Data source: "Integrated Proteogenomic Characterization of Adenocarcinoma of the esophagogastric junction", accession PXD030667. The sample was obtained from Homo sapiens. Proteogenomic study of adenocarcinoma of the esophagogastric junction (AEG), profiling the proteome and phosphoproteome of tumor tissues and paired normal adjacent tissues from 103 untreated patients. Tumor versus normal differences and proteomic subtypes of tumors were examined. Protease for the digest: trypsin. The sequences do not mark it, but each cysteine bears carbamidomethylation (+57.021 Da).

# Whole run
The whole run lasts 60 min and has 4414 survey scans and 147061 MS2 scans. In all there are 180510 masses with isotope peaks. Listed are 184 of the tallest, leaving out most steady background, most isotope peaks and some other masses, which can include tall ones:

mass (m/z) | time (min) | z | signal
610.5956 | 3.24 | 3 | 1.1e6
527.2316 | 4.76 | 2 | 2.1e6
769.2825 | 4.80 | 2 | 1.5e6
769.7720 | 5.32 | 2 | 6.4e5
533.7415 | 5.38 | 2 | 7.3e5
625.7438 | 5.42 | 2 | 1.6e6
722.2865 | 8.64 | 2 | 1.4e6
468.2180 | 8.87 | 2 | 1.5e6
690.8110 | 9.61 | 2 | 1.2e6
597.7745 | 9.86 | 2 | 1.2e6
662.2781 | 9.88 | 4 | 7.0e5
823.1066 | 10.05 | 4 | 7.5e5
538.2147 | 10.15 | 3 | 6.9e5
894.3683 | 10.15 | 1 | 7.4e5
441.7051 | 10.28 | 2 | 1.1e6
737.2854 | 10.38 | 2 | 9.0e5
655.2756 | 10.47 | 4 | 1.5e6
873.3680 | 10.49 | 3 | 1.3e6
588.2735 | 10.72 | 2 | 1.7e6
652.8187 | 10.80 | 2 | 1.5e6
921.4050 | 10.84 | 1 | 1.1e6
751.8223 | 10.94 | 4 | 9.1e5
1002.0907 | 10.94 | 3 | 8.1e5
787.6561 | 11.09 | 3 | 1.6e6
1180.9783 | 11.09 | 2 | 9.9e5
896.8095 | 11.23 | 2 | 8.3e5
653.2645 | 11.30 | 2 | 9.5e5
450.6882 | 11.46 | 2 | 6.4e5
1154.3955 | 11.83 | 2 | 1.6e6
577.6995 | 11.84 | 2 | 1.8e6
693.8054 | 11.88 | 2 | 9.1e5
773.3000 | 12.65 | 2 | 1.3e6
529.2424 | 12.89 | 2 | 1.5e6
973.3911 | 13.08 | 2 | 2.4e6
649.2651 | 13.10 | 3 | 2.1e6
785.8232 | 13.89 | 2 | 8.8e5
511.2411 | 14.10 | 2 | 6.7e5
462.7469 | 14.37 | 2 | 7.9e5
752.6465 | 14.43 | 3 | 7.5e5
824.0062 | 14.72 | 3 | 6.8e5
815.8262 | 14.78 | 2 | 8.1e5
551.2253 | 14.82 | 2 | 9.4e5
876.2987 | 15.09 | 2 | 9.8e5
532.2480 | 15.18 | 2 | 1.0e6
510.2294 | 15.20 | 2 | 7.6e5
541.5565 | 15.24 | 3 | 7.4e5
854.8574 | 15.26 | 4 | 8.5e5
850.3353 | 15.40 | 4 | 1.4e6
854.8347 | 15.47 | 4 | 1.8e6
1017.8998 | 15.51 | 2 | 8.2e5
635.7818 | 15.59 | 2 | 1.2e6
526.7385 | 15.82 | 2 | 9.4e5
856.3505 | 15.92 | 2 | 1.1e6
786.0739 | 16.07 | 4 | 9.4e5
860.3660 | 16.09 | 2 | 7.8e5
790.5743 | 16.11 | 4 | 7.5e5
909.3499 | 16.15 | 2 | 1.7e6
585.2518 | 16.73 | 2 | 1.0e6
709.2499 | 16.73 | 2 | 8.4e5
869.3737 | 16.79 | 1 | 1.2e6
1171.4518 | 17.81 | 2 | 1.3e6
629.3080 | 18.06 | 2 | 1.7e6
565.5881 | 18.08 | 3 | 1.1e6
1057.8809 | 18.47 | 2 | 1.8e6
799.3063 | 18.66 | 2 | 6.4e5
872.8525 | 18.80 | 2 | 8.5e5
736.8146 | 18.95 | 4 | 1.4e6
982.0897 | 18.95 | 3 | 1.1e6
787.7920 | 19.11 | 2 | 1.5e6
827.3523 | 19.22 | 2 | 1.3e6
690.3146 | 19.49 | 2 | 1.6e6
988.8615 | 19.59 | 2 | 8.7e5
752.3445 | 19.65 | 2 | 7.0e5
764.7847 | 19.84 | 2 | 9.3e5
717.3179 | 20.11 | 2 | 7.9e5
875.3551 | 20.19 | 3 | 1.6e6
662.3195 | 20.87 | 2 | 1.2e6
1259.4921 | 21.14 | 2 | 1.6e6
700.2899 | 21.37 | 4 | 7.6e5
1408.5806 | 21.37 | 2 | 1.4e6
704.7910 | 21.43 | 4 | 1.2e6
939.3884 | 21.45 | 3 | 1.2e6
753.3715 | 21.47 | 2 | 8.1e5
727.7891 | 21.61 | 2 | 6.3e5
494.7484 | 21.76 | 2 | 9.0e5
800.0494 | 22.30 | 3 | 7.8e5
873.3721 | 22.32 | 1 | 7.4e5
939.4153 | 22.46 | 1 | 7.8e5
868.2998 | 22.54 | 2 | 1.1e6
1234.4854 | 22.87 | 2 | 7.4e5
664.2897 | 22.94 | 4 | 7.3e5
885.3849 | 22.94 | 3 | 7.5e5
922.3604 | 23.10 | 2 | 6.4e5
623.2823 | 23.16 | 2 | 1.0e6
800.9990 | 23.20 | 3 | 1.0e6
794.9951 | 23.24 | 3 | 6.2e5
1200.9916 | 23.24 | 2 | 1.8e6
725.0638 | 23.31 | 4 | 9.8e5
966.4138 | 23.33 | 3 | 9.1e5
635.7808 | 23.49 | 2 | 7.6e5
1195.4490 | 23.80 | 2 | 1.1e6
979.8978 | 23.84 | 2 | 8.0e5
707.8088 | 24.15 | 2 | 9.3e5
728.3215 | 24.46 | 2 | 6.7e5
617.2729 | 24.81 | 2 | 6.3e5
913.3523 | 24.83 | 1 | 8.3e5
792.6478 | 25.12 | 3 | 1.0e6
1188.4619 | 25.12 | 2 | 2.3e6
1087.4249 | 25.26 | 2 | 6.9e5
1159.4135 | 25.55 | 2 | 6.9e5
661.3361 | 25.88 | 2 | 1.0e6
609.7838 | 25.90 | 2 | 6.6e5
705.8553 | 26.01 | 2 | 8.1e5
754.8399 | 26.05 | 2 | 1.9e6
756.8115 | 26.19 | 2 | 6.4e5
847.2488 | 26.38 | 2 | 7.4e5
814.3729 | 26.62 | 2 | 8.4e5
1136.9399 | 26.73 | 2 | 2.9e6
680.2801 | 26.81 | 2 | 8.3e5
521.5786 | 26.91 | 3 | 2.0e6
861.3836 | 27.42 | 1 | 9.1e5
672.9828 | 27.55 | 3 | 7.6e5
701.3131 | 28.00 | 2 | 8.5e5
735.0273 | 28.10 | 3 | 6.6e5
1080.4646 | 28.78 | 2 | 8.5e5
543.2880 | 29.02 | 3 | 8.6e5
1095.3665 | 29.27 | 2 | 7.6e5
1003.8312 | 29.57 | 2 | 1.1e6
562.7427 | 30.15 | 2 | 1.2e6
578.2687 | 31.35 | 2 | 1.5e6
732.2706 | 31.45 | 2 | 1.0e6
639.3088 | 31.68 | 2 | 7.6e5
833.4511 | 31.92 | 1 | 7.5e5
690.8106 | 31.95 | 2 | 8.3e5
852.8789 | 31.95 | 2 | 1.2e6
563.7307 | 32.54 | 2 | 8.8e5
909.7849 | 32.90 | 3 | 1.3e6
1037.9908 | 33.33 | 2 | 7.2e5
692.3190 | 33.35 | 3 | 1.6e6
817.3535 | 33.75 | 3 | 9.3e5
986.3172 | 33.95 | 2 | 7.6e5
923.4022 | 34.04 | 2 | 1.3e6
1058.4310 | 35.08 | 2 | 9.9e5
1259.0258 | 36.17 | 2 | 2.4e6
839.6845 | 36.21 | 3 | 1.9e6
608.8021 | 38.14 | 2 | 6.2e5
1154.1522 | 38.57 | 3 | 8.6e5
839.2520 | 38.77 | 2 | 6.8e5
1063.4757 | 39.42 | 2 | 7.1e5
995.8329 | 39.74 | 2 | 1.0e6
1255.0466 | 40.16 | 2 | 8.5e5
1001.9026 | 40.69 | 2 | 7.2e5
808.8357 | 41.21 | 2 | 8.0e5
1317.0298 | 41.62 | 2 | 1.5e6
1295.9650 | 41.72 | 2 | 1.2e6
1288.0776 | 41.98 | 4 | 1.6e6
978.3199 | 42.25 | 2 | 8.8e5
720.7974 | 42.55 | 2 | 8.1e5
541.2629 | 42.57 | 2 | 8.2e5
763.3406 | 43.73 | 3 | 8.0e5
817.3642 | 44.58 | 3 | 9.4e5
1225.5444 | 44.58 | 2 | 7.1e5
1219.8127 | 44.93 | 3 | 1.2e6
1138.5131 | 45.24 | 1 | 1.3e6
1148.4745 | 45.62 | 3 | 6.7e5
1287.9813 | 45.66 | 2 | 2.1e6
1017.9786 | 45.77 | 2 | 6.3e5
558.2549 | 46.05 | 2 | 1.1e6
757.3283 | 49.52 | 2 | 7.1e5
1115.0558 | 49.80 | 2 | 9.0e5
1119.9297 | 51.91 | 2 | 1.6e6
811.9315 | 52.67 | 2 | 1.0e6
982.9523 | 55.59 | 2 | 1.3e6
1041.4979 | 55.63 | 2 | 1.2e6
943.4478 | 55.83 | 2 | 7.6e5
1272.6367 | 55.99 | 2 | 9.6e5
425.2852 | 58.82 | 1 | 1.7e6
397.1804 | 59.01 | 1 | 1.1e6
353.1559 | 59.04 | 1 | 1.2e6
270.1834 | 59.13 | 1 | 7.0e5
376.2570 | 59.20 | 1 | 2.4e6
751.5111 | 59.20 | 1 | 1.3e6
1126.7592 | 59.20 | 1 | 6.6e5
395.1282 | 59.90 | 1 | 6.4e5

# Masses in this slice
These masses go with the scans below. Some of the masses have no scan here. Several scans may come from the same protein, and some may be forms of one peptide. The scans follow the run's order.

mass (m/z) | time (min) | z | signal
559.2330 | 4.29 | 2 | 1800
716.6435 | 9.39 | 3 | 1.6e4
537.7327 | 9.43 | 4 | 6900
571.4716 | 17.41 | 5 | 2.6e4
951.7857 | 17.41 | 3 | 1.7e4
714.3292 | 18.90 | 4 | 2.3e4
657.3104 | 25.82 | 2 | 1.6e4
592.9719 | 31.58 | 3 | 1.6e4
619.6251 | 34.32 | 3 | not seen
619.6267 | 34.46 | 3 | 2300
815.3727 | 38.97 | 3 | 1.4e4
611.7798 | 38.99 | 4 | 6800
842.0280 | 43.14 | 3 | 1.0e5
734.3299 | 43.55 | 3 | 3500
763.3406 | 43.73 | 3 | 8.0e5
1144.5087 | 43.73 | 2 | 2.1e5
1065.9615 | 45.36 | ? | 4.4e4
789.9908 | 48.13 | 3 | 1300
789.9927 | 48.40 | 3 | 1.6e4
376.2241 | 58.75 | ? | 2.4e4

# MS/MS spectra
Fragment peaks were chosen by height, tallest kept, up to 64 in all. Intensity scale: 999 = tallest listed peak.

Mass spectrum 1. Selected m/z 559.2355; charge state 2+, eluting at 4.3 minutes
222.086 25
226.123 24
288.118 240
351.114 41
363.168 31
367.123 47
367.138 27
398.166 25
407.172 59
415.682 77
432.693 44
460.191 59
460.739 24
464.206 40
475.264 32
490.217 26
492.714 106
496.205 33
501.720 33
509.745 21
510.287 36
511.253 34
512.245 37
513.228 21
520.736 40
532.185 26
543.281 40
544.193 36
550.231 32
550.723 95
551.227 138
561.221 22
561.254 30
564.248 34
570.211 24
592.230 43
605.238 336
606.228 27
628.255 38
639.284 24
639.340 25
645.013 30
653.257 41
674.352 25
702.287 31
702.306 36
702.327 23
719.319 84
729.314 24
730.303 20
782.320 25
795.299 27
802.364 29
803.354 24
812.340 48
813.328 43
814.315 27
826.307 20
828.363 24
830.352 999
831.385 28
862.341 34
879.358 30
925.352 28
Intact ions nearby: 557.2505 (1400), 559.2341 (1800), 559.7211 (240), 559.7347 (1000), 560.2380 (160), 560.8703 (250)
Rank 1: THNHDPQPGD
ID confidence: secure, 99%
Source protein: Epidermal growth factor receptor kinase substrate 8-like protein 3 (EPS8L3, Q8TE67)
Fragment matches: 288.118 -> y3 | 398.166 -> y4-H2O | 407.172 -> b7-NH3++ | 415.682 -> b7++ | 464.206 -> b8++ | 490.217 -> b4 | 492.714 -> b9++ | 496.205 -> y5-NH3 | 513.228 -> y5 | 550.231 -> precursor-H2O++ | 550.723 -> precursor-NH3++ | 605.238 -> b5 | 628.255 -> y6 | 702.287 -> b6 | 812.340 -> b7-H2O | 813.328 -> b7-NH3 | 830.352 -> b7 | 862.341 -> y8-NH3 | 879.358 -> y8

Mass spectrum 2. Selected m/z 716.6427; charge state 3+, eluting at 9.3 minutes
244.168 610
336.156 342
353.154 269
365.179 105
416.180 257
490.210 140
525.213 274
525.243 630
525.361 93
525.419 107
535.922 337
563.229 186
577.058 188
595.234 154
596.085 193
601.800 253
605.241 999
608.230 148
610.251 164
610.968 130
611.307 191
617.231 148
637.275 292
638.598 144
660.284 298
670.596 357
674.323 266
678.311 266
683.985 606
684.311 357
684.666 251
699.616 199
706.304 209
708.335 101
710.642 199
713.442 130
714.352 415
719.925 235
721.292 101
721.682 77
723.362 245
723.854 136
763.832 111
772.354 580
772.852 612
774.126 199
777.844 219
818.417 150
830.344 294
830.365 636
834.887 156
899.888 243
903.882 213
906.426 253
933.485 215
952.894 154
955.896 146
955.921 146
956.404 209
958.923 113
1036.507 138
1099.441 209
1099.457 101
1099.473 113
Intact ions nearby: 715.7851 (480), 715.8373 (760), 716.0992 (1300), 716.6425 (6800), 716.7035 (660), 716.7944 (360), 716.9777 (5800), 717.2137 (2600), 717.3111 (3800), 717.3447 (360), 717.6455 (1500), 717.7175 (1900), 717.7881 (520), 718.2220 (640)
Compared with scan 1, this peptide measures about 1030.45 Da heavier. The peaks in common include scan 1's b4, b5 and b7.
Rank 1: THNHDPQPGDPNSRPSS[Phospho]PK
ID confidence: uncertain, 60%
Runners-up: THNHDPQPGDPNSRPS[Phospho]SPK, outside chance, 10%; THNHDPQPGDPNS[Phospho]RPSSPK, outside chance, 5%; another sequence or form, outside chance, 25%
Source protein: Epidermal growth factor receptor kinase substrate 8-like protein 3 (EPS8L3, Q8TE67), if the peptide is right
Fragment matches, taking the likeliest candidate: 244.168 -> y2 | 353.154 -> b3 | 490.210 -> b4 | 525.243 -> y9++ | 605.241 -> b5 | 637.275 -> y17+++ | 683.985 -> precursor-H3PO4+++ | 710.642 -> precursor-H2O+++ | 723.362 -> y14-H3PO4++ | 763.832 -> y14-NH3++ | 772.354 -> y14++ | 772.852 -> y14++ 13C | 830.344 -> b7 | 903.882 -> b17-H3PO4++ | 906.426 -> y17-H3PO4++ | 952.894 -> b17++ | 1099.457 -> b10

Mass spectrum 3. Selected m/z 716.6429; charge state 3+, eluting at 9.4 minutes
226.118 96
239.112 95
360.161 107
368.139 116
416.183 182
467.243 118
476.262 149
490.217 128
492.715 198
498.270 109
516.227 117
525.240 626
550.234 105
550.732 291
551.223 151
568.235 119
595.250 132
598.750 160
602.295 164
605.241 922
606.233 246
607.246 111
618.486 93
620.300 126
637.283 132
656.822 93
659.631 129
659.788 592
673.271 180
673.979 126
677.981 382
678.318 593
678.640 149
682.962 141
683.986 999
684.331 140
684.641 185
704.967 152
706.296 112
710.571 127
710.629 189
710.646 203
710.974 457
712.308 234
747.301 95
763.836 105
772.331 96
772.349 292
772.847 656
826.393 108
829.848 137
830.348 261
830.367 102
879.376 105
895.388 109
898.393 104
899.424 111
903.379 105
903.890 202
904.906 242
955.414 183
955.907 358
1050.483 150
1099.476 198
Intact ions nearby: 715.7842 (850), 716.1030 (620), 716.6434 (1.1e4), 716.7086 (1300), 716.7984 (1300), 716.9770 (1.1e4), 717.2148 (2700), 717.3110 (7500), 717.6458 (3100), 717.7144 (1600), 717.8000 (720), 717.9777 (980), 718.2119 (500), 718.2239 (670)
Compared with scan 1, the neutral mass is about 1030.45 Da heavier. Recurring here: scan 1's b4, b5, b7 and b9++.
Rank 1: THNHDPQPGDPNSRPSS[Phospho]PK
ID confidence: favoured, 80%
Runners-up: THNHDPQPGDPNSRPS[Phospho]SPK, outside chance, 15%
Source protein: Epidermal growth factor receptor kinase substrate 8-like protein 3 (EPS8L3, Q8TE67)
Fragment matches, taking the likeliest candidate: 226.118 -> PQ internal | 239.112 -> b2 | 476.262 -> y9-H3PO4++ | 490.217 -> b4 | 492.715 -> b9++ | 516.227 -> y9-H2O++ | 525.240 -> y9++ | 550.234 -> b10++ | 568.235 -> PGDPNS internal | 595.250 -> y5 | 598.750 -> b11++ | 605.241 -> b5 | 659.788 -> y12++ | 682.962 -> y18+++ | 683.986 -> precursor-H3PO4+++ | 710.646 -> precursor-H2O+++ | 710.974 -> precursor-NH3+++ | 763.836 -> y14-NH3++ | 772.349 -> y14++ | 829.848 -> y15++ | 830.348 -> b7 | 898.393 -> y16++ | 903.890 -> b17-H3PO4++ | 955.414 -> y17++ | 955.907 -> y17++ 13C | 1099.476 -> b10

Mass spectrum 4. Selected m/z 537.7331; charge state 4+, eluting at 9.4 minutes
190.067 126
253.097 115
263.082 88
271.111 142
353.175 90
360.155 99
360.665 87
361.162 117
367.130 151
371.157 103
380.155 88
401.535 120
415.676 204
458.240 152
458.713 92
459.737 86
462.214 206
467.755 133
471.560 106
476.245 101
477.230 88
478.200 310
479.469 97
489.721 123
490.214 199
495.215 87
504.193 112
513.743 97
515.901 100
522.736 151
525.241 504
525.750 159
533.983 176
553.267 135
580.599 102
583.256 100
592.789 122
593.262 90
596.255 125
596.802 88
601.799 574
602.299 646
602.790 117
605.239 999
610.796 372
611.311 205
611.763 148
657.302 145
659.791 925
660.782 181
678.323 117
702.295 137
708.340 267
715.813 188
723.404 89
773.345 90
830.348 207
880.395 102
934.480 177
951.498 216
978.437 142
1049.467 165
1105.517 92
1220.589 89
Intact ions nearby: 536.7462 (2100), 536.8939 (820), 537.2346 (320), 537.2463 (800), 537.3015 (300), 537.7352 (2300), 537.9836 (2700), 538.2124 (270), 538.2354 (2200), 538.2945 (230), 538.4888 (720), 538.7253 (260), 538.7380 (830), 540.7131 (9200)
Relative to scan 1, the neutral mass is about 1030.45 Da heavier. The peaks in common include that scan's b4, b5, b6, b7 and b7++.
Rank 1: THNHDPQPGDPNSRPSS[Phospho]PK
ID confidence: favoured, 65%
Runners-up: THNHDPQPGDPNSRPS[Phospho]SPK, outside chance, 10%; THNHDPQPGDPNS[Phospho]RPSSPK, outside chance, 10%; another sequence or form, outside chance, 15%
Source protein: Epidermal growth factor receptor kinase substrate 8-like protein 3 (EPS8L3, Q8TE67)
Fragment matches, taking the likeliest candidate: 415.676 -> b7++ | 476.245 -> y9-H3PO4++ | 478.200 -> HDPQ internal | 490.214 -> b4 | 495.215 -> PQPGD internal | 504.193 -> HNHD internal | 525.241 -> y9++ | 605.239 -> b5 | 610.796 -> y12-H3PO4++ | 659.791 -> y12++ | 702.295 -> b6 | 830.348 -> b7 | 951.498 -> y9-H3PO4 | 1049.467 -> y9 | 1220.589 -> y12-H3PO4

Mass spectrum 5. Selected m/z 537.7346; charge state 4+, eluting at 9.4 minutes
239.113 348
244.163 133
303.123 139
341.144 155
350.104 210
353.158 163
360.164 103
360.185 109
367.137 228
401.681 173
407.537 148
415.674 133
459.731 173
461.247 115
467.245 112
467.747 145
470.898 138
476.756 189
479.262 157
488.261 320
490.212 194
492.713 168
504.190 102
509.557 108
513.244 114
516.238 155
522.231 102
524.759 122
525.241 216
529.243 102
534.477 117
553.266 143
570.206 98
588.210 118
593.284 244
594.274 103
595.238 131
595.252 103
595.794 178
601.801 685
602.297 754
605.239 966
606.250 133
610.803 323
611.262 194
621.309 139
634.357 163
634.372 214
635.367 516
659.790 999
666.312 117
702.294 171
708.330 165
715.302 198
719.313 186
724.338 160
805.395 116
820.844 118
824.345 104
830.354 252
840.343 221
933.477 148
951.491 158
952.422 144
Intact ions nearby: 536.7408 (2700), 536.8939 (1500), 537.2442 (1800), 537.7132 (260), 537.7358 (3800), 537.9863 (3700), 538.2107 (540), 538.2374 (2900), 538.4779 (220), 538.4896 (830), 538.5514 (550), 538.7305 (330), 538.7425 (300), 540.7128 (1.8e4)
Compared with scan 1, the neutral mass is about 1030.45 Da heavier. Recurring here: scan 1's b4, b5, b6, b7, b7++ and b9++.
Rank 1: THNHDPQPGDPNSRPSS[Phospho]PK
ID confidence: favoured, 80%
Runners-up: THNHDPQPGDPNSRPS[Phospho]SPK, outside chance, 10%
Source protein: Epidermal growth factor receptor kinase substrate 8-like protein 3 (EPS8L3, Q8TE67)
Fragment matches, taking the likeliest candidate: 239.113 -> b2 | 244.163 -> y2 | 303.123 -> b5++ | 341.144 -> DPQ internal | 353.158 -> b3 | 367.137 -> NHD internal | 415.674 -> b7++ | 490.212 -> b4 | 492.713 -> b9++ | 504.190 -> HNHD internal | 513.244 -> precursor-H3PO4++++ | 516.238 -> y9-H2O++ | 525.241 -> y9++ | 588.210 -> b5-NH3 | 595.252 -> y5 | 605.239 -> b5 | 610.803 -> y12-H3PO4++ | 611.262 -> y11++ | 659.790 -> y12++ | 702.294 -> b6 | 715.302 -> y13-NH3++ | 820.844 -> y15-H2O++ | 830.354 -> b7 | 951.491 -> y9-H3PO4 | 952.422 -> y8

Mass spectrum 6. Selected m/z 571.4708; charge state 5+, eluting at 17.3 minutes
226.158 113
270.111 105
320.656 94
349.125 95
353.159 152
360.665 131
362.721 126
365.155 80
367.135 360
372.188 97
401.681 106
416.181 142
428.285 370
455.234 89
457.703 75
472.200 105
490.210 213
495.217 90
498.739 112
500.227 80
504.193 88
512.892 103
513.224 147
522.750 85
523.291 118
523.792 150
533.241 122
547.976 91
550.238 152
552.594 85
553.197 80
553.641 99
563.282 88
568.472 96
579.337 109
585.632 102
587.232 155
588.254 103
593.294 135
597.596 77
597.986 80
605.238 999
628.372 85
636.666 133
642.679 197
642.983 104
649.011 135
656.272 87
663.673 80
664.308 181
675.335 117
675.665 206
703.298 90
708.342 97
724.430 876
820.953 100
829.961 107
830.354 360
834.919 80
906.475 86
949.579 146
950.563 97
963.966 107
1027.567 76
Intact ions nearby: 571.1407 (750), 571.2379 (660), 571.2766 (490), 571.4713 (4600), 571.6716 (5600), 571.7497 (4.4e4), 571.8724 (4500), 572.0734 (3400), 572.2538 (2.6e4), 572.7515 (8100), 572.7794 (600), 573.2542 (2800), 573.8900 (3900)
Compared with scan 1, the neutral mass is about 1735.86 Da heavier. The peaks in common include that scan's b4, b5 and b7.
Rank 1: THNHDPQPGDPNSRPSS[Phospho]PKPAQPALK
ID confidence: favoured, 65%
Runners-up: THNHDPQPGDPNS[Phospho]RPSSPKPAQPALK, outside chance, 15%; THNHDPQPGDPNSRPS[Phospho]SPKPAQPALK, outside chance, 10%
Source protein: Epidermal growth factor receptor kinase substrate 8-like protein 3 (EPS8L3, Q8TE67)
Fragment matches, taking the likeliest candidate: 353.159 -> b3 | 362.721 -> y7++ | 367.135 -> NHD internal | 428.285 -> y4 | 455.234 -> PNSR internal | 472.200 -> b4-H2O | 490.210 -> b4 | 495.217 -> PQPGD internal | 504.193 -> HNHD internal | 550.238 -> b10++ | 585.632 -> y16+++ | 587.232 -> b5-H2O | 593.294 -> y11-H2O++ | 605.238 -> b5 | 642.983 -> y18+++ | 675.335 -> y19+++ | 675.665 -> y19+++ 13C | 724.430 -> y7 | 830.354 -> b7 | 949.579 -> y9 | 963.966 -> y18++

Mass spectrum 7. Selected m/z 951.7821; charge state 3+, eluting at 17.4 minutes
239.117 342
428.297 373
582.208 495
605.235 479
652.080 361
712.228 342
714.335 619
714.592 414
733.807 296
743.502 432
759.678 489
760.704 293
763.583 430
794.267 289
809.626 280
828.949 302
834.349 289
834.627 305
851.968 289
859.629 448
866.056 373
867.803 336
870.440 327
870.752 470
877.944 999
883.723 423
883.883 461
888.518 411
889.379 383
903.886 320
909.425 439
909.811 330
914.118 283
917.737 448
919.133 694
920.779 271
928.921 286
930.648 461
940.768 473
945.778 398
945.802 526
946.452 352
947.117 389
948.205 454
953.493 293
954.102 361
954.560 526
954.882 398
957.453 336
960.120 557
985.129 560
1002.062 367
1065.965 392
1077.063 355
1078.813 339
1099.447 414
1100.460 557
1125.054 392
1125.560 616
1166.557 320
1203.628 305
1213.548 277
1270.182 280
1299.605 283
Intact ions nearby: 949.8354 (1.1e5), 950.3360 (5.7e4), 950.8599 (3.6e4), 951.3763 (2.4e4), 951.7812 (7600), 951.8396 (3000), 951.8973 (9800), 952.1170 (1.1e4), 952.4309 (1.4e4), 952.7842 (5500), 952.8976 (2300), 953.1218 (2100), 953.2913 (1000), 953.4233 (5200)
Rank 1: THNHDPQPGDPNSRPSS[Phospho]PKPAQPALK
ID confidence: outside chance, 35%
Runners-up: THNHDPQPGDPNS[Phospho]RPSSPKPAQPALK, outside chance, 15%; THNHDPQPGDPNSRPS[Phospho]SPKPAQPALK, outside chance, 10%; another sequence or form, uncertain, 40%
Source protein: Epidermal growth factor receptor kinase substrate 8-like protein 3 (EPS8L3, Q8TE67), if the peptide is right
Fragment matches, taking the likeliest candidate: 239.117 -> b2 | 605.235 -> b5 | 828.949 -> y16-H3PO4++ | 877.944 -> y16++ | 903.886 -> b17-H3PO4++ | 919.133 -> precursor-H3PO4+++ | 945.778 -> precursor-H2O+++ | 1099.447 -> b10 | 1125.054 -> y21++ | 1125.560 -> y21++ 13C | 1203.628 -> y11 | 1213.548 -> b22++ | 1299.605 -> y24-NH3++

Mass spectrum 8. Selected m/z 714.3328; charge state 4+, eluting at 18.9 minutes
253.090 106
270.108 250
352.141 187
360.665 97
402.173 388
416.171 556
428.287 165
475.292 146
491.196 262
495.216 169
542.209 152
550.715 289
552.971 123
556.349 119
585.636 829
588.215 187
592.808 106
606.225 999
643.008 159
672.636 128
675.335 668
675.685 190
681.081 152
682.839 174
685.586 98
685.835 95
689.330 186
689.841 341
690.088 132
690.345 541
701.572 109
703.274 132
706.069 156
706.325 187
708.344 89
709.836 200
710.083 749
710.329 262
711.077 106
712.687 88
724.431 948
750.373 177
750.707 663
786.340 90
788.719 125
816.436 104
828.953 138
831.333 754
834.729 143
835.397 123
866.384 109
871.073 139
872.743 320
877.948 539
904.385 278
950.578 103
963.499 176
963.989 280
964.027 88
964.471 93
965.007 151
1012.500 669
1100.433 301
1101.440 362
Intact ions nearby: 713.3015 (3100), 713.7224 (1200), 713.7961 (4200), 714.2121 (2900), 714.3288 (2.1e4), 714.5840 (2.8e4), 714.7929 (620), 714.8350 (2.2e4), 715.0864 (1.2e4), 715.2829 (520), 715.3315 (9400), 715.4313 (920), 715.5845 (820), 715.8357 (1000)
Rank 1: THN[Deamidated]HDPQPGDPNSRPSS[Phospho]PKPAQPALK
ID confidence: favoured, 70%
Runners-up: another sequence or form, outside chance, 30%
Source protein: Epidermal growth factor receptor kinase substrate 8-like protein 3 (EPS8L3, Q8TE67), if the peptide is right
Fragment matches: 253.090 -> HN[Deamidated] internal | 270.108 -> PGD internal | 352.141 -> b6++ | 416.171 -> b7++ | 428.287 -> y4 | 475.292 -> y9++ | 491.196 -> b4 | 495.216 -> PQPGD internal | 542.209 -> b10-NH3++ | 550.715 -> b10++ | 556.349 -> y5 | 585.636 -> y16+++ | 588.215 -> b5-H2O | 606.225 -> b5 | 675.335 -> y19+++ | 689.841 -> precursor-H3PO4++++ | 690.088 -> precursor-H3PO4++++ 13C | 703.274 -> b6 | 709.836 -> precursor-H2O++++ | 710.083 -> precursor-NH3++++ | 710.329 -> precursor-NH3++++ 13C | 724.431 -> y7 | 750.373 -> y21+++ | 788.719 -> y22+++ | 828.953 -> y16-H3PO4++ | 831.333 -> b7 | 872.743 -> y24+++ | 877.948 -> y16++ | 904.385 -> b17-H3PO4++ | 963.499 -> y19-H3PO4++ | 1012.500 -> y19++ | 1100.433 -> b10 | 1101.440 -> b10 13C

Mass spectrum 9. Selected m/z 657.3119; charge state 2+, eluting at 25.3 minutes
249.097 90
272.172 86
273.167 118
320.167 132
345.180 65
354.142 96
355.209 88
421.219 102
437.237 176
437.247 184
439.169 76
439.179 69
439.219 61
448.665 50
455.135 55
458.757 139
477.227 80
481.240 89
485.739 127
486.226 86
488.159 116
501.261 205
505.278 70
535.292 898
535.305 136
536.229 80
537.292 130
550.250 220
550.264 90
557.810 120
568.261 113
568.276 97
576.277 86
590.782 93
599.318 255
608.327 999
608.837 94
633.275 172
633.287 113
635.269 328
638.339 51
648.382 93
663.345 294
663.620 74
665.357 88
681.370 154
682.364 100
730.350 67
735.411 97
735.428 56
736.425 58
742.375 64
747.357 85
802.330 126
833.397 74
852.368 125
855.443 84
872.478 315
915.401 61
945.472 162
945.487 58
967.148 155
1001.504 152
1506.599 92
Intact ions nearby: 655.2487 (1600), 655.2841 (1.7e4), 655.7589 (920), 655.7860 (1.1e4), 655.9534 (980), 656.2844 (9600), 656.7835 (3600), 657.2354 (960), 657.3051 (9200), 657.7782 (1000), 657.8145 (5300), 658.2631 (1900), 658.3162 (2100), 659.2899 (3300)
Rank 1: TLEHSLPPS[Phospho]PR
ID confidence: secure, 99%
Source protein: Epidermal growth factor receptor kinase substrate 8-like protein 3 (EPS8L3, Q8TE67)
Fragment matches: 272.172 -> y2 | 354.142 -> EHS internal | 439.169 -> y3 | 481.240 -> b4 | 501.261 -> y9-H3PO4++ | 535.305 -> y5-H3PO4 | 536.229 -> y4 | 550.250 -> y9++ | 550.264 -> b5-H2O | 557.810 -> y10-H3PO4++ | 568.276 -> b5 | 608.327 -> precursor-H3PO4++ | 633.275 -> y5 | 648.382 -> y6-H3PO4 | 663.345 -> b6-H2O | 681.370 -> b6 | 735.411 -> y7-H3PO4 | 833.397 -> y7 | 872.478 -> y8-H3PO4 | 1001.504 -> y9-H3PO4

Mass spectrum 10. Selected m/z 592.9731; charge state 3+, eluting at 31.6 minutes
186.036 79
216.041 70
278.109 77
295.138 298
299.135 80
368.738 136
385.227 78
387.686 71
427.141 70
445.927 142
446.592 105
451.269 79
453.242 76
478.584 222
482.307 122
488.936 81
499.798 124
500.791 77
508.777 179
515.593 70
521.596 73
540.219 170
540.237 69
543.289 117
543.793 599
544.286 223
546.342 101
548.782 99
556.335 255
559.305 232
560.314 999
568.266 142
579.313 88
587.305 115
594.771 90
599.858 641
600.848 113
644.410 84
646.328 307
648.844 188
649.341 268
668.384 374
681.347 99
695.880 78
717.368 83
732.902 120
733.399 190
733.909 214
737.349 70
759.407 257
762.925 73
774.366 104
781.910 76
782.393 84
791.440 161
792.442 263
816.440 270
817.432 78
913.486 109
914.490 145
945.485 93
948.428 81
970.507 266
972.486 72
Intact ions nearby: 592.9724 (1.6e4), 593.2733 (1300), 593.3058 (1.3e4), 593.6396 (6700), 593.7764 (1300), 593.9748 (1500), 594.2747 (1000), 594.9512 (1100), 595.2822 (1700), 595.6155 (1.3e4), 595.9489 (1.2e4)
Rank 1: TLEHSLPPS[Phospho]PRPLPR
ID confidence: secure, 99%
Source protein: Epidermal growth factor receptor kinase substrate 8-like protein 3 (EPS8L3, Q8TE67)
Fragment matches: 451.269 -> y8-H3PO4++ | 478.584 -> y12+++ | 482.307 -> y4 | 499.798 -> y9-H3PO4++ | 521.596 -> y13+++ | 548.782 -> y9++ | 556.335 -> y10-H3PO4++ | 560.314 -> precursor-H3PO4+++ | 568.266 -> b5 | 587.305 -> precursor-NH3+++ | 599.858 -> y11-H3PO4++ | 648.844 -> y11++ | 649.341 -> y11++ 13C | 668.384 -> y12-H3PO4++ | 681.347 -> b6 | 717.368 -> y12++ | 732.902 -> y13-H3PO4++ | 733.399 -> y13-H3PO4++ 13C | 781.910 -> y13++

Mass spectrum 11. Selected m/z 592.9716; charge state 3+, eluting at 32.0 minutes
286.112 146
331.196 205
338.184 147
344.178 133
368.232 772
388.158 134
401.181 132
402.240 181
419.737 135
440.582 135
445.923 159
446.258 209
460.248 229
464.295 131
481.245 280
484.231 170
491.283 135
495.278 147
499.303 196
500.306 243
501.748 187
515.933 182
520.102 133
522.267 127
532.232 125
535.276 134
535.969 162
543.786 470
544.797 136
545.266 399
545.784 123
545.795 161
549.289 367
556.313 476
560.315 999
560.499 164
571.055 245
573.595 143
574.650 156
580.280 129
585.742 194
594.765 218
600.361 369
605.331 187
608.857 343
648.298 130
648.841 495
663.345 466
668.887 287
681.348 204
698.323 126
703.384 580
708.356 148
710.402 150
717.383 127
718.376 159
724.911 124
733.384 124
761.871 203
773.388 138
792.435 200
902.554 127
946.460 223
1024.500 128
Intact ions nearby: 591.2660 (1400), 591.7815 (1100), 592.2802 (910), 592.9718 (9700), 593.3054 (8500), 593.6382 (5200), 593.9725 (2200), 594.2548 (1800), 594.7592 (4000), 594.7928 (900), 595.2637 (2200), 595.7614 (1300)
The same precursor as scan 10 and at about the same time. Shared peaks include that scan's b6, y11++ and y12++.
Rank 1: TLEHSLPPS[Phospho]PRPLPR
ID confidence: probable, 90%
Source protein: Epidermal growth factor receptor kinase substrate 8-like protein 3 (EPS8L3, Q8TE67)
Fragment matches: 344.178 -> b3 | 368.232 -> y6++ | 464.295 -> y4-H2O | 481.245 -> b4 | 560.315 -> precursor-H3PO4+++ | 605.331 -> y10++ | 648.298 -> b11++ | 648.841 -> y11++ | 663.345 -> b6-H2O | 681.348 -> b6 | 708.356 -> y12-H2O++ | 717.383 -> y12++ | 773.388 -> y13-NH3++

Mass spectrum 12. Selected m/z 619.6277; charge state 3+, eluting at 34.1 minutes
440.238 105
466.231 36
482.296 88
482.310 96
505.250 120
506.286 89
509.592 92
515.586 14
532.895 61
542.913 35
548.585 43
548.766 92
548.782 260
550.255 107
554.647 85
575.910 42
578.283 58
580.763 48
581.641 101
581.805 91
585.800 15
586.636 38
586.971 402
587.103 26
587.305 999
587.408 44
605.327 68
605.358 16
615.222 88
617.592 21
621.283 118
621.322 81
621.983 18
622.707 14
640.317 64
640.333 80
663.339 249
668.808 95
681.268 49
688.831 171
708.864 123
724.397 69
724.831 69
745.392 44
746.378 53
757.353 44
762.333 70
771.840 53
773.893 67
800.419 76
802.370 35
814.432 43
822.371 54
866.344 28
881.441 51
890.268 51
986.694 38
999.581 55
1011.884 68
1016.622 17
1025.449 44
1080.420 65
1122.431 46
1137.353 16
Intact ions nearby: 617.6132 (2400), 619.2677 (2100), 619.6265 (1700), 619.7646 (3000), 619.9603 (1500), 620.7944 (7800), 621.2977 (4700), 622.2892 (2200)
Against scan 10, the neutral mass is about 79.96 Da heavier. The peaks in common include scan 10's y4 and y9++. Moved by the same mass, divided by the ion's charge: that scan's y11++ to 688.831, y12++ to 757.353.
Rank 1: TLEHS[Phospho]LPPS[Phospho]PRPLPR
ID confidence: probable, 90%
Source protein: Epidermal growth factor receptor kinase substrate 8-like protein 3 (EPS8L3, Q8TE67)
Fragment matches: 482.310 -> y4 | 548.782 -> y9++ | 550.255 -> b5-H3PO4 | 586.971 -> precursor-H3PO4+++ | 605.327 -> y10++ | 663.339 -> b6-H3PO4 | 688.831 -> y11++ | 757.353 -> y12++ | 1122.431 -> b9

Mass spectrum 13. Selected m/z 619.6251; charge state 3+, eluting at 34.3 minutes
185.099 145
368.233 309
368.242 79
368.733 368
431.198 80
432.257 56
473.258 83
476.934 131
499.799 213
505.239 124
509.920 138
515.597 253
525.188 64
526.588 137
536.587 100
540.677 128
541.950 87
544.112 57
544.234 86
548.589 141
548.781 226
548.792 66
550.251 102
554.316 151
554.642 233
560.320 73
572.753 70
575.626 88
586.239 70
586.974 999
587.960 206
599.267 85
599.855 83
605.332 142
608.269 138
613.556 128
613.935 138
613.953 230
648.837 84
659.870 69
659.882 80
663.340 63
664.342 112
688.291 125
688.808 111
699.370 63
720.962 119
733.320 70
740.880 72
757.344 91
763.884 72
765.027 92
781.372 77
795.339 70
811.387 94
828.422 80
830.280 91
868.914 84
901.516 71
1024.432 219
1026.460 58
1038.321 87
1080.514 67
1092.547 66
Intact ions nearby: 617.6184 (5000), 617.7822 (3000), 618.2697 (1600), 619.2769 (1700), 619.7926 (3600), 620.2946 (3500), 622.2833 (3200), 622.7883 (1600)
Compared with scan 11, the neutral mass is about 79.96 Da heavier. Shared peaks include that scan's y6++, y10++ and y11++. Shifted by that mass, divided by the ion's charge: scan 11's b11++ to 688.291.
Rank 1: T[Phospho]LEHSLPPS[Phospho]PRPLPR
ID confidence: probable, 85%
Runners-up: another sequence or form, outside chance, 15%
Source protein: Epidermal growth factor receptor kinase substrate 8-like protein 3 (EPS8L3, Q8TE67)
Fragment matches: 368.233 -> y6++ | 499.799 -> y9-H3PO4++ | 548.792 -> y9++ | 550.251 -> b5-H3PO4 | 586.974 -> precursor-H3PO4+++ | 599.855 -> y11-H3PO4++ | 605.332 -> y10++ | 613.953 -> precursor-NH3+++ | 648.837 -> y11++ | 663.340 -> b6-H3PO4 | 688.291 -> b11++ | 1024.432 -> b9-H3PO4

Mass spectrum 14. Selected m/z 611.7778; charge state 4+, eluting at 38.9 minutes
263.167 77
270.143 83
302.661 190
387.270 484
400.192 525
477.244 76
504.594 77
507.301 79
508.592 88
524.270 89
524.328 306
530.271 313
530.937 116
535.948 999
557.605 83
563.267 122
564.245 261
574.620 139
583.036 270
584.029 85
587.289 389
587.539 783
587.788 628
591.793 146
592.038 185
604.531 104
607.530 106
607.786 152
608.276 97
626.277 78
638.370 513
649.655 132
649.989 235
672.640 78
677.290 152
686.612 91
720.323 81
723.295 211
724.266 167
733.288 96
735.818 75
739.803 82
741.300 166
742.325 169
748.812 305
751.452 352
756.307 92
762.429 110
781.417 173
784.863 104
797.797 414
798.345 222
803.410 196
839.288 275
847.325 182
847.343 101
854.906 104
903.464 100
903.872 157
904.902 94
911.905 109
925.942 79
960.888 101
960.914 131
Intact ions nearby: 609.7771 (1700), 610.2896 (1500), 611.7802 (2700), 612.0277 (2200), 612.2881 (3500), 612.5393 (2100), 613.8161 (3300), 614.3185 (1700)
Rank 1: RSSS[Phospho]PEDPERDEEVLNHVLR
ID confidence: uncertain, 55%
Runners-up: RSS[Phospho]SPEDPERDEEVLNHVLR, outside chance, 15%; RS[Phospho]SSPEDPERDEEVLNHVLR, outside chance, 15%
Source protein: Epidermal growth factor receptor kinase substrate 8-like protein 3 (EPS8L3, Q8TE67)
Fragment matches, taking the likeliest candidate: 387.270 -> y3 | 400.192 -> b4-H3PO4 | 507.301 -> y4-NH3 | 524.328 -> y4 | 535.948 -> y13+++ | 587.289 -> precursor-H3PO4++++ | 587.539 -> precursor-H3PO4++++ 13C | 587.788 -> precursor-H3PO4++++ 13C2 | 607.530 -> precursor-NH3++++ | 607.786 -> precursor-NH3++++ 13C | 626.277 -> b6-H3PO4 | 638.370 -> y5 | 649.655 -> y16+++ | 649.989 -> y16+++ 13C | 686.612 -> b17+++ | 724.266 -> b6 | 733.288 -> b12++ | 748.812 -> b13-H3PO4++ | 751.452 -> y6 | 756.307 -> PERDEE internal | 797.797 -> b13++ | 798.345 -> b14-H3PO4++ | 803.410 -> y13++ | 839.288 -> b7 | 847.343 -> b14++ | 854.906 -> b15-H3PO4++ | 903.872 -> b15++ | 911.905 -> b16-H3PO4++ | 960.914 -> b16++

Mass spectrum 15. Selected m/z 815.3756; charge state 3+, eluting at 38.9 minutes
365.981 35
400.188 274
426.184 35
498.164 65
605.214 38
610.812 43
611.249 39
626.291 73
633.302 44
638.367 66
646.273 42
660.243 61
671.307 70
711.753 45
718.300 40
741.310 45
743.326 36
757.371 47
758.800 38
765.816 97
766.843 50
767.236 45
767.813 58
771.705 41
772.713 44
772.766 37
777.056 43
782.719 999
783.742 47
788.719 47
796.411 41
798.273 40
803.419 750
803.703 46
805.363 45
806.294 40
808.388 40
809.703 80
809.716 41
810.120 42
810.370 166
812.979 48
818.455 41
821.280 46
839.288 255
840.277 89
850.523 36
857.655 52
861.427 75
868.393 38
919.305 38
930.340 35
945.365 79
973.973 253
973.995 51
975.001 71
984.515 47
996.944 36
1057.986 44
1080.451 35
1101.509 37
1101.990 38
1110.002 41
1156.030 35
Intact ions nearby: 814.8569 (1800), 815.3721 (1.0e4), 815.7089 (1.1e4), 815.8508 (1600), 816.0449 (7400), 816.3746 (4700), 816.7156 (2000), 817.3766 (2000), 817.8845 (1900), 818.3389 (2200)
Rank 1: RSSS[Phospho]PEDPERDEEVLNHVLR
ID confidence: favoured, 75%
Runners-up: RS[Phospho]SSPEDPERDEEVLNHVLR, outside chance, 5%; RSS[Phospho]SPEDPERDEEVLNHVLR, outside chance, 5%
Source protein: Epidermal growth factor receptor kinase substrate 8-like protein 3 (EPS8L3, Q8TE67)
Fragment matches, taking the likeliest candidate: 400.188 -> b4-H3PO4 | 498.164 -> b4 | 611.249 -> b10++ | 626.291 -> b6-H3PO4 | 638.367 -> y5 | 660.243 -> b11-NH3++ | 741.310 -> b7-H3PO4 | 782.719 -> precursor-H3PO4+++ | 803.419 -> y13++ | 809.703 -> precursor-NH3+++ | 821.280 -> b7-H2O | 839.288 -> b7 | 850.523 -> y7 | 919.305 -> b8-NH3 | 973.973 -> y16++

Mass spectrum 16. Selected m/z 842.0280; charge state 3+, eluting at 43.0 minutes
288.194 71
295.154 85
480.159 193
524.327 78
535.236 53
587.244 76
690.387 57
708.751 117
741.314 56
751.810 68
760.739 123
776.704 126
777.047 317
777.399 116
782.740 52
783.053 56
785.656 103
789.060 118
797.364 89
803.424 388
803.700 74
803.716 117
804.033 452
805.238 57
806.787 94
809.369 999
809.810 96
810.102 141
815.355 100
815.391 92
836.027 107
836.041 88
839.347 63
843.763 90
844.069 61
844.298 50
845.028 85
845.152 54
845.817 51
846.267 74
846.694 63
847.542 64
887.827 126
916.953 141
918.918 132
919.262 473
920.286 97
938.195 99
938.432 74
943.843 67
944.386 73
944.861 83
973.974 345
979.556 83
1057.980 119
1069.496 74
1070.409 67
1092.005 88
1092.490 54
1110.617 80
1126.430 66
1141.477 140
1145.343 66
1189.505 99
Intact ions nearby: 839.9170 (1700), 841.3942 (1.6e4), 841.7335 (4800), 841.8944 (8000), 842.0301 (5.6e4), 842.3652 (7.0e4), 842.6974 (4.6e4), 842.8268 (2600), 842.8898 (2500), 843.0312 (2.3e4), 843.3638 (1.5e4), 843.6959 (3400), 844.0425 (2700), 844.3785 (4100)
Rank 1: RS[Phospho]SS[Phospho]PEDPERDEEVLNHVLR
ID confidence: uncertain, 50%
Runners-up: RSS[Phospho]S[Phospho]PEDPERDEEVLNHVLR, outside chance, 30%; another sequence or form, outside chance, 20%
Source protein: Epidermal growth factor receptor kinase substrate 8-like protein 3 (EPS8L3, Q8TE67)
Fragment matches, taking the likeliest candidate: 480.159 -> b4-H3PO4 | 524.327 -> y4 | 690.387 -> y11++ | 708.751 -> b11++ | 803.424 -> y13++ | 809.369 -> precursor-H3PO4+++ | 836.027 -> precursor-H2O+++ | 916.953 -> y15-NH3++ | 919.262 -> b7 | 973.974 -> y16++ | 979.556 -> y8 | 1092.005 -> y18-H2O++ | 1092.490 -> y18-NH3++ | 1145.343 -> b9

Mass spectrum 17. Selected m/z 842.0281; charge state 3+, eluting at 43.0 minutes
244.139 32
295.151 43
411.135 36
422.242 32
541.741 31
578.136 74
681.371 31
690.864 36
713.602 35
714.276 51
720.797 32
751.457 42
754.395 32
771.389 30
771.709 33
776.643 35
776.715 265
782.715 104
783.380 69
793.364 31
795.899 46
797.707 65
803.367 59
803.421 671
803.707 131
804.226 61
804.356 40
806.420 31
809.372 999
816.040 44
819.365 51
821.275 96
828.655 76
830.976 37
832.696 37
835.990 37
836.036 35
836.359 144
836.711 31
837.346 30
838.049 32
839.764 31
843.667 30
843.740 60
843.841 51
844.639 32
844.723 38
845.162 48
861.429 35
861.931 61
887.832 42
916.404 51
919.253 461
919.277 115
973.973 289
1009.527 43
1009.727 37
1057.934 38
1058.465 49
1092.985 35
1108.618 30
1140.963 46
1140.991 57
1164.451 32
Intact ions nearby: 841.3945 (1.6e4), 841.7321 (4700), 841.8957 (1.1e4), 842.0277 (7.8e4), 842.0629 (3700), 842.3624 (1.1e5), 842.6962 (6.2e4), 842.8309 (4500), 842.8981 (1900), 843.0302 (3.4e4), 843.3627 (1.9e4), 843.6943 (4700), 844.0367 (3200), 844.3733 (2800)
Rank 1: RSS[Phospho]S[Phospho]PEDPERDEEVLNHVLR
ID confidence: favoured, 65%
Runners-up: RS[Phospho]SS[Phospho]PEDPERDEEVLNHVLR, outside chance, 20%
Source protein: Epidermal growth factor receptor kinase substrate 8-like protein 3 (EPS8L3, Q8TE67)
Fragment matches, taking the likeliest candidate: 244.139 -> b2 | 411.135 -> b3 | 578.136 -> b4 | 681.371 -> y11-H2O++ | 751.457 -> y6 | 803.421 -> y13++ | 804.226 -> b6 | 809.372 -> precursor-H3PO4+++ | 821.275 -> b7-H3PO4 | 836.036 -> precursor-H2O+++ | 836.359 -> precursor-NH3+++ | 919.253 -> b7 | 973.973 -> y16++ | 1108.618 -> y9 | 1140.991 -> y18++

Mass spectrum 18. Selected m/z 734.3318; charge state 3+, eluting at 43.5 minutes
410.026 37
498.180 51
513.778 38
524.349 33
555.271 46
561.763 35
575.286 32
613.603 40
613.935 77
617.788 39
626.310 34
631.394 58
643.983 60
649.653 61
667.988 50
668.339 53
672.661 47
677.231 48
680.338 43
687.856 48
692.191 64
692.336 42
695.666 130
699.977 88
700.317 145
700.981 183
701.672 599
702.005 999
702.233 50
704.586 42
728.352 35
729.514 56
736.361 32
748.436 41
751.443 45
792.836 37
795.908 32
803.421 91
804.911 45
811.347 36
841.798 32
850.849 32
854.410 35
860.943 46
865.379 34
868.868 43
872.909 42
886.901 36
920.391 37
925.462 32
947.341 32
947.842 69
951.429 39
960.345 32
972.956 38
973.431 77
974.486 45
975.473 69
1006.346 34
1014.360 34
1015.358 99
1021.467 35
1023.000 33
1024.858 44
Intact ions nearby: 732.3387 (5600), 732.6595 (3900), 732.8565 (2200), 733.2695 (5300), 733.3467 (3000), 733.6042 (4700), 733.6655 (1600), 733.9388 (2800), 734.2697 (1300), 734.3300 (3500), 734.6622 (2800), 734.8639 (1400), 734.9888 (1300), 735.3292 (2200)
Rank 1: SS[Phospho]PEDPERDEEVLNHVLR
ID confidence: outside chance, 35%
Runners-up: S[Phospho]SPEDPERDEEVLNHVLR, outside chance, 20%; another sequence or form, uncertain, 45%
Source protein: Epidermal growth factor receptor kinase substrate 8-like protein 3 (EPS8L3, Q8TE67), if the peptide is right
Fragment matches, taking the likeliest candidate: 498.180 -> b5-H3PO4 | 649.653 -> y16+++ | 701.672 -> precursor-H3PO4+++ | 702.005 -> precursor-H3PO4+++ 13C | 751.443 -> y6 | 803.421 -> y13++ | 860.943 -> y14++ | 925.462 -> y15++ | 960.345 -> b8-H2O

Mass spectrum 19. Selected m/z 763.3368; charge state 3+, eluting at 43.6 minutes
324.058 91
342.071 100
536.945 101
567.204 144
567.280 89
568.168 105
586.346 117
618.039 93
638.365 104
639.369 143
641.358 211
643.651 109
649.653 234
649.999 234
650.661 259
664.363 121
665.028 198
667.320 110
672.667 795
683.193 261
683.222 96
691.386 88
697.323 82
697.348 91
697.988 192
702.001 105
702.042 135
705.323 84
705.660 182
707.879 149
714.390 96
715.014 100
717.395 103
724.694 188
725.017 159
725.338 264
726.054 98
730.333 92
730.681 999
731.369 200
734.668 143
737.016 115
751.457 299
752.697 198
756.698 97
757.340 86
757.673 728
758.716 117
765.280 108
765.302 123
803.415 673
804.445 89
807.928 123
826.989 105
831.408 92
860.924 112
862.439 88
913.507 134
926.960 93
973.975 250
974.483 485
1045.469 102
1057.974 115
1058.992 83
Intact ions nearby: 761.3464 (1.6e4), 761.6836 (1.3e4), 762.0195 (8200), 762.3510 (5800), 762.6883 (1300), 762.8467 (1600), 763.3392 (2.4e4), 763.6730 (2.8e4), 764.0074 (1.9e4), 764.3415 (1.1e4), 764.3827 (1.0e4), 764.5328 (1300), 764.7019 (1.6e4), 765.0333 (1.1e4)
Rank 1: SSS[Phospho]PEDPERDEEVLNHVLR
ID confidence: uncertain, 60%
Runners-up: S[Phospho]SSPEDPERDEEVLNHVLR, outside chance, 20%; SS[Phospho]SPEDPERDEEVLNHVLR, outside chance, 10%
Source protein: Epidermal growth factor receptor kinase substrate 8-like protein 3 (EPS8L3, Q8TE67)
Fragment matches, taking the likeliest candidate: 324.058 -> b3-H2O | 342.071 -> b3 | 568.168 -> b5 | 638.365 -> y5 | 649.653 -> y16+++ | 683.193 -> b6 | 705.323 -> y17+++ | 705.660 -> y17+++ 13C | 730.681 -> precursor-H3PO4+++ | 751.457 -> y6 | 757.340 -> precursor-H2O+++ | 757.673 -> precursor-NH3+++ | 803.415 -> y13++ | 860.924 -> y14++ | 973.975 -> y16++ | 974.483 -> y16++ 13C

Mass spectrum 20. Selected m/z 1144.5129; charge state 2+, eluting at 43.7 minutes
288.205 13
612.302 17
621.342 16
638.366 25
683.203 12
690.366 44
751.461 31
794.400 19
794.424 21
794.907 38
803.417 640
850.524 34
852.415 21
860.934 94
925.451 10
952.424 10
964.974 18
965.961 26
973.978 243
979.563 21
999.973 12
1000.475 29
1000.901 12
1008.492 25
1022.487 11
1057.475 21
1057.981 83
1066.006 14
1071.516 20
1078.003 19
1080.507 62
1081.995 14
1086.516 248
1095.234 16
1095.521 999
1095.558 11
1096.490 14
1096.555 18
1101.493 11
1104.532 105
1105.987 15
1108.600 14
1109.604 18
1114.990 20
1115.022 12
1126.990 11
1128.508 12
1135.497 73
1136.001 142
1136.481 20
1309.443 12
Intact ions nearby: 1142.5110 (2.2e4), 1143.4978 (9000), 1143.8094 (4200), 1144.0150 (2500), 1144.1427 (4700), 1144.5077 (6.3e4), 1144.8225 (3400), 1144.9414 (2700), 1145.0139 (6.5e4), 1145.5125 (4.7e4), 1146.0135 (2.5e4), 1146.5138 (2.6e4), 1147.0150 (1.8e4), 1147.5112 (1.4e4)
Rank 1: SSS[Phospho]PEDPERDEEVLNHVLR
ID confidence: probable, 95%
Source protein: Epidermal growth factor receptor kinase substrate 8-like protein 3 (EPS8L3, Q8TE67)
Fragment matches: 288.205 -> y2 | 621.342 -> y5-NH3 | 638.366 -> y5 | 683.203 -> b6 | 690.366 -> y11++ | 751.461 -> y6 | 794.424 -> y13-H2O++ | 794.907 -> y13-NH3++ | 803.417 -> y13++ | 850.524 -> y7 | 852.415 -> y14-NH3++ | 860.934 -> y14++ | 925.451 -> y15++ | 964.974 -> y16-H2O++ | 973.978 -> y16++ | 979.563 -> y8 | 1000.901 -> b17++ | 1008.492 -> y17-H3PO4++ | 1057.475 -> b18++ | 1095.521 -> precursor-H3PO4++ | 1108.600 -> y9 | 1109.604 -> y9 13C | 1135.497 -> precursor-H2O++ | 1136.001 -> precursor-NH3++ | 1309.443 -> b11

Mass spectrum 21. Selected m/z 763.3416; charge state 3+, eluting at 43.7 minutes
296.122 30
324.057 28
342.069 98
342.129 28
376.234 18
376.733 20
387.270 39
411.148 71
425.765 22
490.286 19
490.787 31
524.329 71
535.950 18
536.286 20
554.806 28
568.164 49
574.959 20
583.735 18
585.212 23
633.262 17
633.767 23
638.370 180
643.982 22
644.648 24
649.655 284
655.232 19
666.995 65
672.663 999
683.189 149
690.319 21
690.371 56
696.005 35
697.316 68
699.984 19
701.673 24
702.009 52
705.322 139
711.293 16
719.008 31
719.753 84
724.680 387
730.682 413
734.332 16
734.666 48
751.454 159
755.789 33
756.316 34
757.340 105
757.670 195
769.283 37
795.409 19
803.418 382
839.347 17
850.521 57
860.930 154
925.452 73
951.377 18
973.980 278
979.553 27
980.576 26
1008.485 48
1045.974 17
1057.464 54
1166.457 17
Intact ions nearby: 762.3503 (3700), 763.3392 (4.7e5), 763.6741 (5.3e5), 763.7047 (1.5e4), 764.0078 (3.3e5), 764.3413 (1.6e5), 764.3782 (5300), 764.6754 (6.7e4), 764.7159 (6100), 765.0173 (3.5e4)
Same neutral mass as scan 20, at another charge and at about the same time. The peaks in common include scan 20's y5, y6, y7, y11++, y13++, y14++, y15++ and y16++.
Rank 1: SSS[Phospho]PEDPERDEEVLNHVLR
ID confidence: probable, 95%
Source protein: Epidermal growth factor receptor kinase substrate 8-like protein 3 (EPS8L3, Q8TE67)
Fragment matches: 324.057 -> b3-H2O | 342.069 -> b3 | 342.129 -> PED internal | 376.234 -> y6++ | 387.270 -> y3 | 425.765 -> y7++ | 490.286 -> y8++ | 524.329 -> y4 | 554.806 -> y9++ | 568.164 -> b5 | 585.212 -> b6-H3PO4 | 638.370 -> y5 | 649.655 -> y16+++ | 655.232 -> b11++ | 683.189 -> b6 | 690.371 -> y11++ | 705.322 -> y17+++ | 719.753 -> b12++ | 730.682 -> precursor-H3PO4+++ | 734.332 -> y18+++ | 751.454 -> y6 | 756.316 -> PERDEE internal | 757.340 -> precursor-H2O+++ | 757.670 -> precursor-NH3+++ | 769.283 -> b13++ | 803.418 -> y13++ | 850.521 -> y7 | 860.930 -> y14++ | 925.452 -> y15++ | 951.377 -> b16++ | 973.980 -> y16++

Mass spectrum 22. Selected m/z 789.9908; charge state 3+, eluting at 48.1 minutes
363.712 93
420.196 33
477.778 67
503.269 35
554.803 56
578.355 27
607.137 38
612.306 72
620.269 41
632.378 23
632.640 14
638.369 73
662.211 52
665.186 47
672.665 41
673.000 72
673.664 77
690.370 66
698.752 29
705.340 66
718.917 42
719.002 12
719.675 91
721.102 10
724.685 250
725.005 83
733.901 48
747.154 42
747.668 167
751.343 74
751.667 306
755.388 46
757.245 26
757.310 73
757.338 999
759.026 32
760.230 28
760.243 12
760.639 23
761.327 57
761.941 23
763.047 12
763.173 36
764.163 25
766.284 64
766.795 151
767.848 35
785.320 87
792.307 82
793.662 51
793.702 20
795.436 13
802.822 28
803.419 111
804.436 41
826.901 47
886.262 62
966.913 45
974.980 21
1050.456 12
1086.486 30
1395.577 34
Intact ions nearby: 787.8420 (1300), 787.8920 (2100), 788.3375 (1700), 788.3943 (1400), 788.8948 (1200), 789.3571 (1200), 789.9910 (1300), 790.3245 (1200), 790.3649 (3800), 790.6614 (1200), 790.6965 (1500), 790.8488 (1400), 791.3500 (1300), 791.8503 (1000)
Rank 1: S[Phospho]SS[Phospho]PEDPERDEEVLNHVLR
ID confidence: outside chance, 25%
Runners-up: SS[Phospho]S[Phospho]PEDPERDEEVLNHVLR, outside chance, 25%; S[Phospho]S[Phospho]SPEDPERDEEVLNHVLR, outside chance, 10%; another sequence or form, uncertain, 40%
Source protein: Epidermal growth factor receptor kinase substrate 8-like protein 3 (EPS8L3, Q8TE67), if the peptide is right
Fragment matches, taking the likeliest candidate: 554.803 -> y9++ | 638.369 -> y5 | 665.186 -> b6-H3PO4 | 690.370 -> y11++ | 757.338 -> precursor-H3PO4+++ | 803.419 -> y13++

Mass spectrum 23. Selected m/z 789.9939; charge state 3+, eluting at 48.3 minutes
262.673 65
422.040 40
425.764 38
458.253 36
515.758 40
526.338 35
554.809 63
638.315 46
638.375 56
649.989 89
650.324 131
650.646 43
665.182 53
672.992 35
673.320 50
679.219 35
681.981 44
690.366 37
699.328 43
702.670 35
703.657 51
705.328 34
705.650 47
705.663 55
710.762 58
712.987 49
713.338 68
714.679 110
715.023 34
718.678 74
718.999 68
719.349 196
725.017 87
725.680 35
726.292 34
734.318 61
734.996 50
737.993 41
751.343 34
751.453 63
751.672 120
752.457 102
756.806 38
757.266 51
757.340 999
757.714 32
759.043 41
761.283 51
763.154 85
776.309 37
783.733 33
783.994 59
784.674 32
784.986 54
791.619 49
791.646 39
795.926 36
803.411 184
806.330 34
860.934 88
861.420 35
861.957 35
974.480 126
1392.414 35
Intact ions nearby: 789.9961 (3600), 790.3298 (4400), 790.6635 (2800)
Rank 1: SS[Phospho]S[Phospho]PEDPERDEEVLNHVLR
ID confidence: uncertain, 45%
Runners-up: S[Phospho]SS[Phospho]PEDPERDEEVLNHVLR, uncertain, 40%; S[Phospho]S[Phospho]SPEDPERDEEVLNHVLR, outside chance, 15%
Source protein: Epidermal growth factor receptor kinase substrate 8-like protein 3 (EPS8L3, Q8TE67)
Fragment matches, taking the likeliest candidate: 262.673 -> y4++ | 422.040 -> b3 | 425.764 -> y7++ | 554.809 -> y9++ | 638.375 -> y5 | 665.182 -> b6-H3PO4 | 690.366 -> y11++ | 710.762 -> b12-H3PO4++ | 751.453 -> y6 | 757.340 -> precursor-H3PO4+++ | 763.154 -> b6 | 783.994 -> precursor-H2O+++ | 803.411 -> y13++ | 860.934 -> y14++

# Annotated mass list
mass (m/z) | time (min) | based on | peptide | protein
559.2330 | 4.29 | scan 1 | THNHDPQPGD | EPS8L3
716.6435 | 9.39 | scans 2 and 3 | THNHDPQPGDPNSRPSS[Phospho]PK (site uncertain) | EPS8L3
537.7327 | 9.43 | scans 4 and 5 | THNHDPQPGDPNSRPSS[Phospho]PK (site uncertain) | EPS8L3
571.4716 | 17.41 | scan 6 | THNHDPQPGDPNSRPSS[Phospho]PKPAQPALK (site uncertain) | EPS8L3
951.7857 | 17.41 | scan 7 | THNHDPQPGDPNSRPSS[Phospho]PKPAQPALK (only a guess) | EPS8L3, if the peptide is right
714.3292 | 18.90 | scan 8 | THN[Deamidated]HDPQPGDPNSRPSS[Phospho]PKPAQPALK (uncertain) | EPS8L3, if the peptide is right
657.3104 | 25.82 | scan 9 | TLEHSLPPS[Phospho]PR | EPS8L3
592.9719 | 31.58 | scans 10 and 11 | TLEHSLPPS[Phospho]PRPLPR | EPS8L3
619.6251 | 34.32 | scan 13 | T[Phospho]LEHSLPPS[Phospho]PRPLPR | EPS8L3
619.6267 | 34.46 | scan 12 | TLEHS[Phospho]LPPS[Phospho]PRPLPR | EPS8L3
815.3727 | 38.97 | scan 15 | RSSS[Phospho]PEDPERDEEVLNHVLR (site uncertain) | EPS8L3
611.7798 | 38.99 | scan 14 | RSSS[Phospho]PEDPERDEEVLNHVLR (site uncertain) | EPS8L3
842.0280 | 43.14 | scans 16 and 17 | RSS[Phospho]S[Phospho]PEDPERDEEVLNHVLR (site uncertain) | EPS8L3
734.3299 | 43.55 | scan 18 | SS[Phospho]PEDPERDEEVLNHVLR (only a guess) | EPS8L3, if the peptide is right
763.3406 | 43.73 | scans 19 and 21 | SSS[Phospho]PEDPERDEEVLNHVLR | EPS8L3
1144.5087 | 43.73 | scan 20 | SSS[Phospho]PEDPERDEEVLNHVLR | EPS8L3
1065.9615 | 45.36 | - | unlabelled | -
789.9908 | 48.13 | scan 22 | S[Phospho]SS[Phospho]PEDPERDEEVLNHVLR (only a guess) | EPS8L3, if the peptide is right
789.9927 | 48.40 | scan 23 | SS[Phospho]S[Phospho]PEDPERDEEVLNHVLR (site uncertain) | EPS8L3
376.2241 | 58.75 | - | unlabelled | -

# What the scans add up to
- Scans 1, 3, 4, 5, 6, 9, 10, 11, 12, 13, 14, 15, 16, 17, 19, 20, 21 and 23: 7 peptides of Epidermal growth factor receptor kinase substrate 8-like protein 3 (EPS8L3, Q8TE67). These scans cover residues 197-211, 228-247 and 429-454 of its 593 residues. Scans 2, 7, 8, 18 and 22 may belong here too.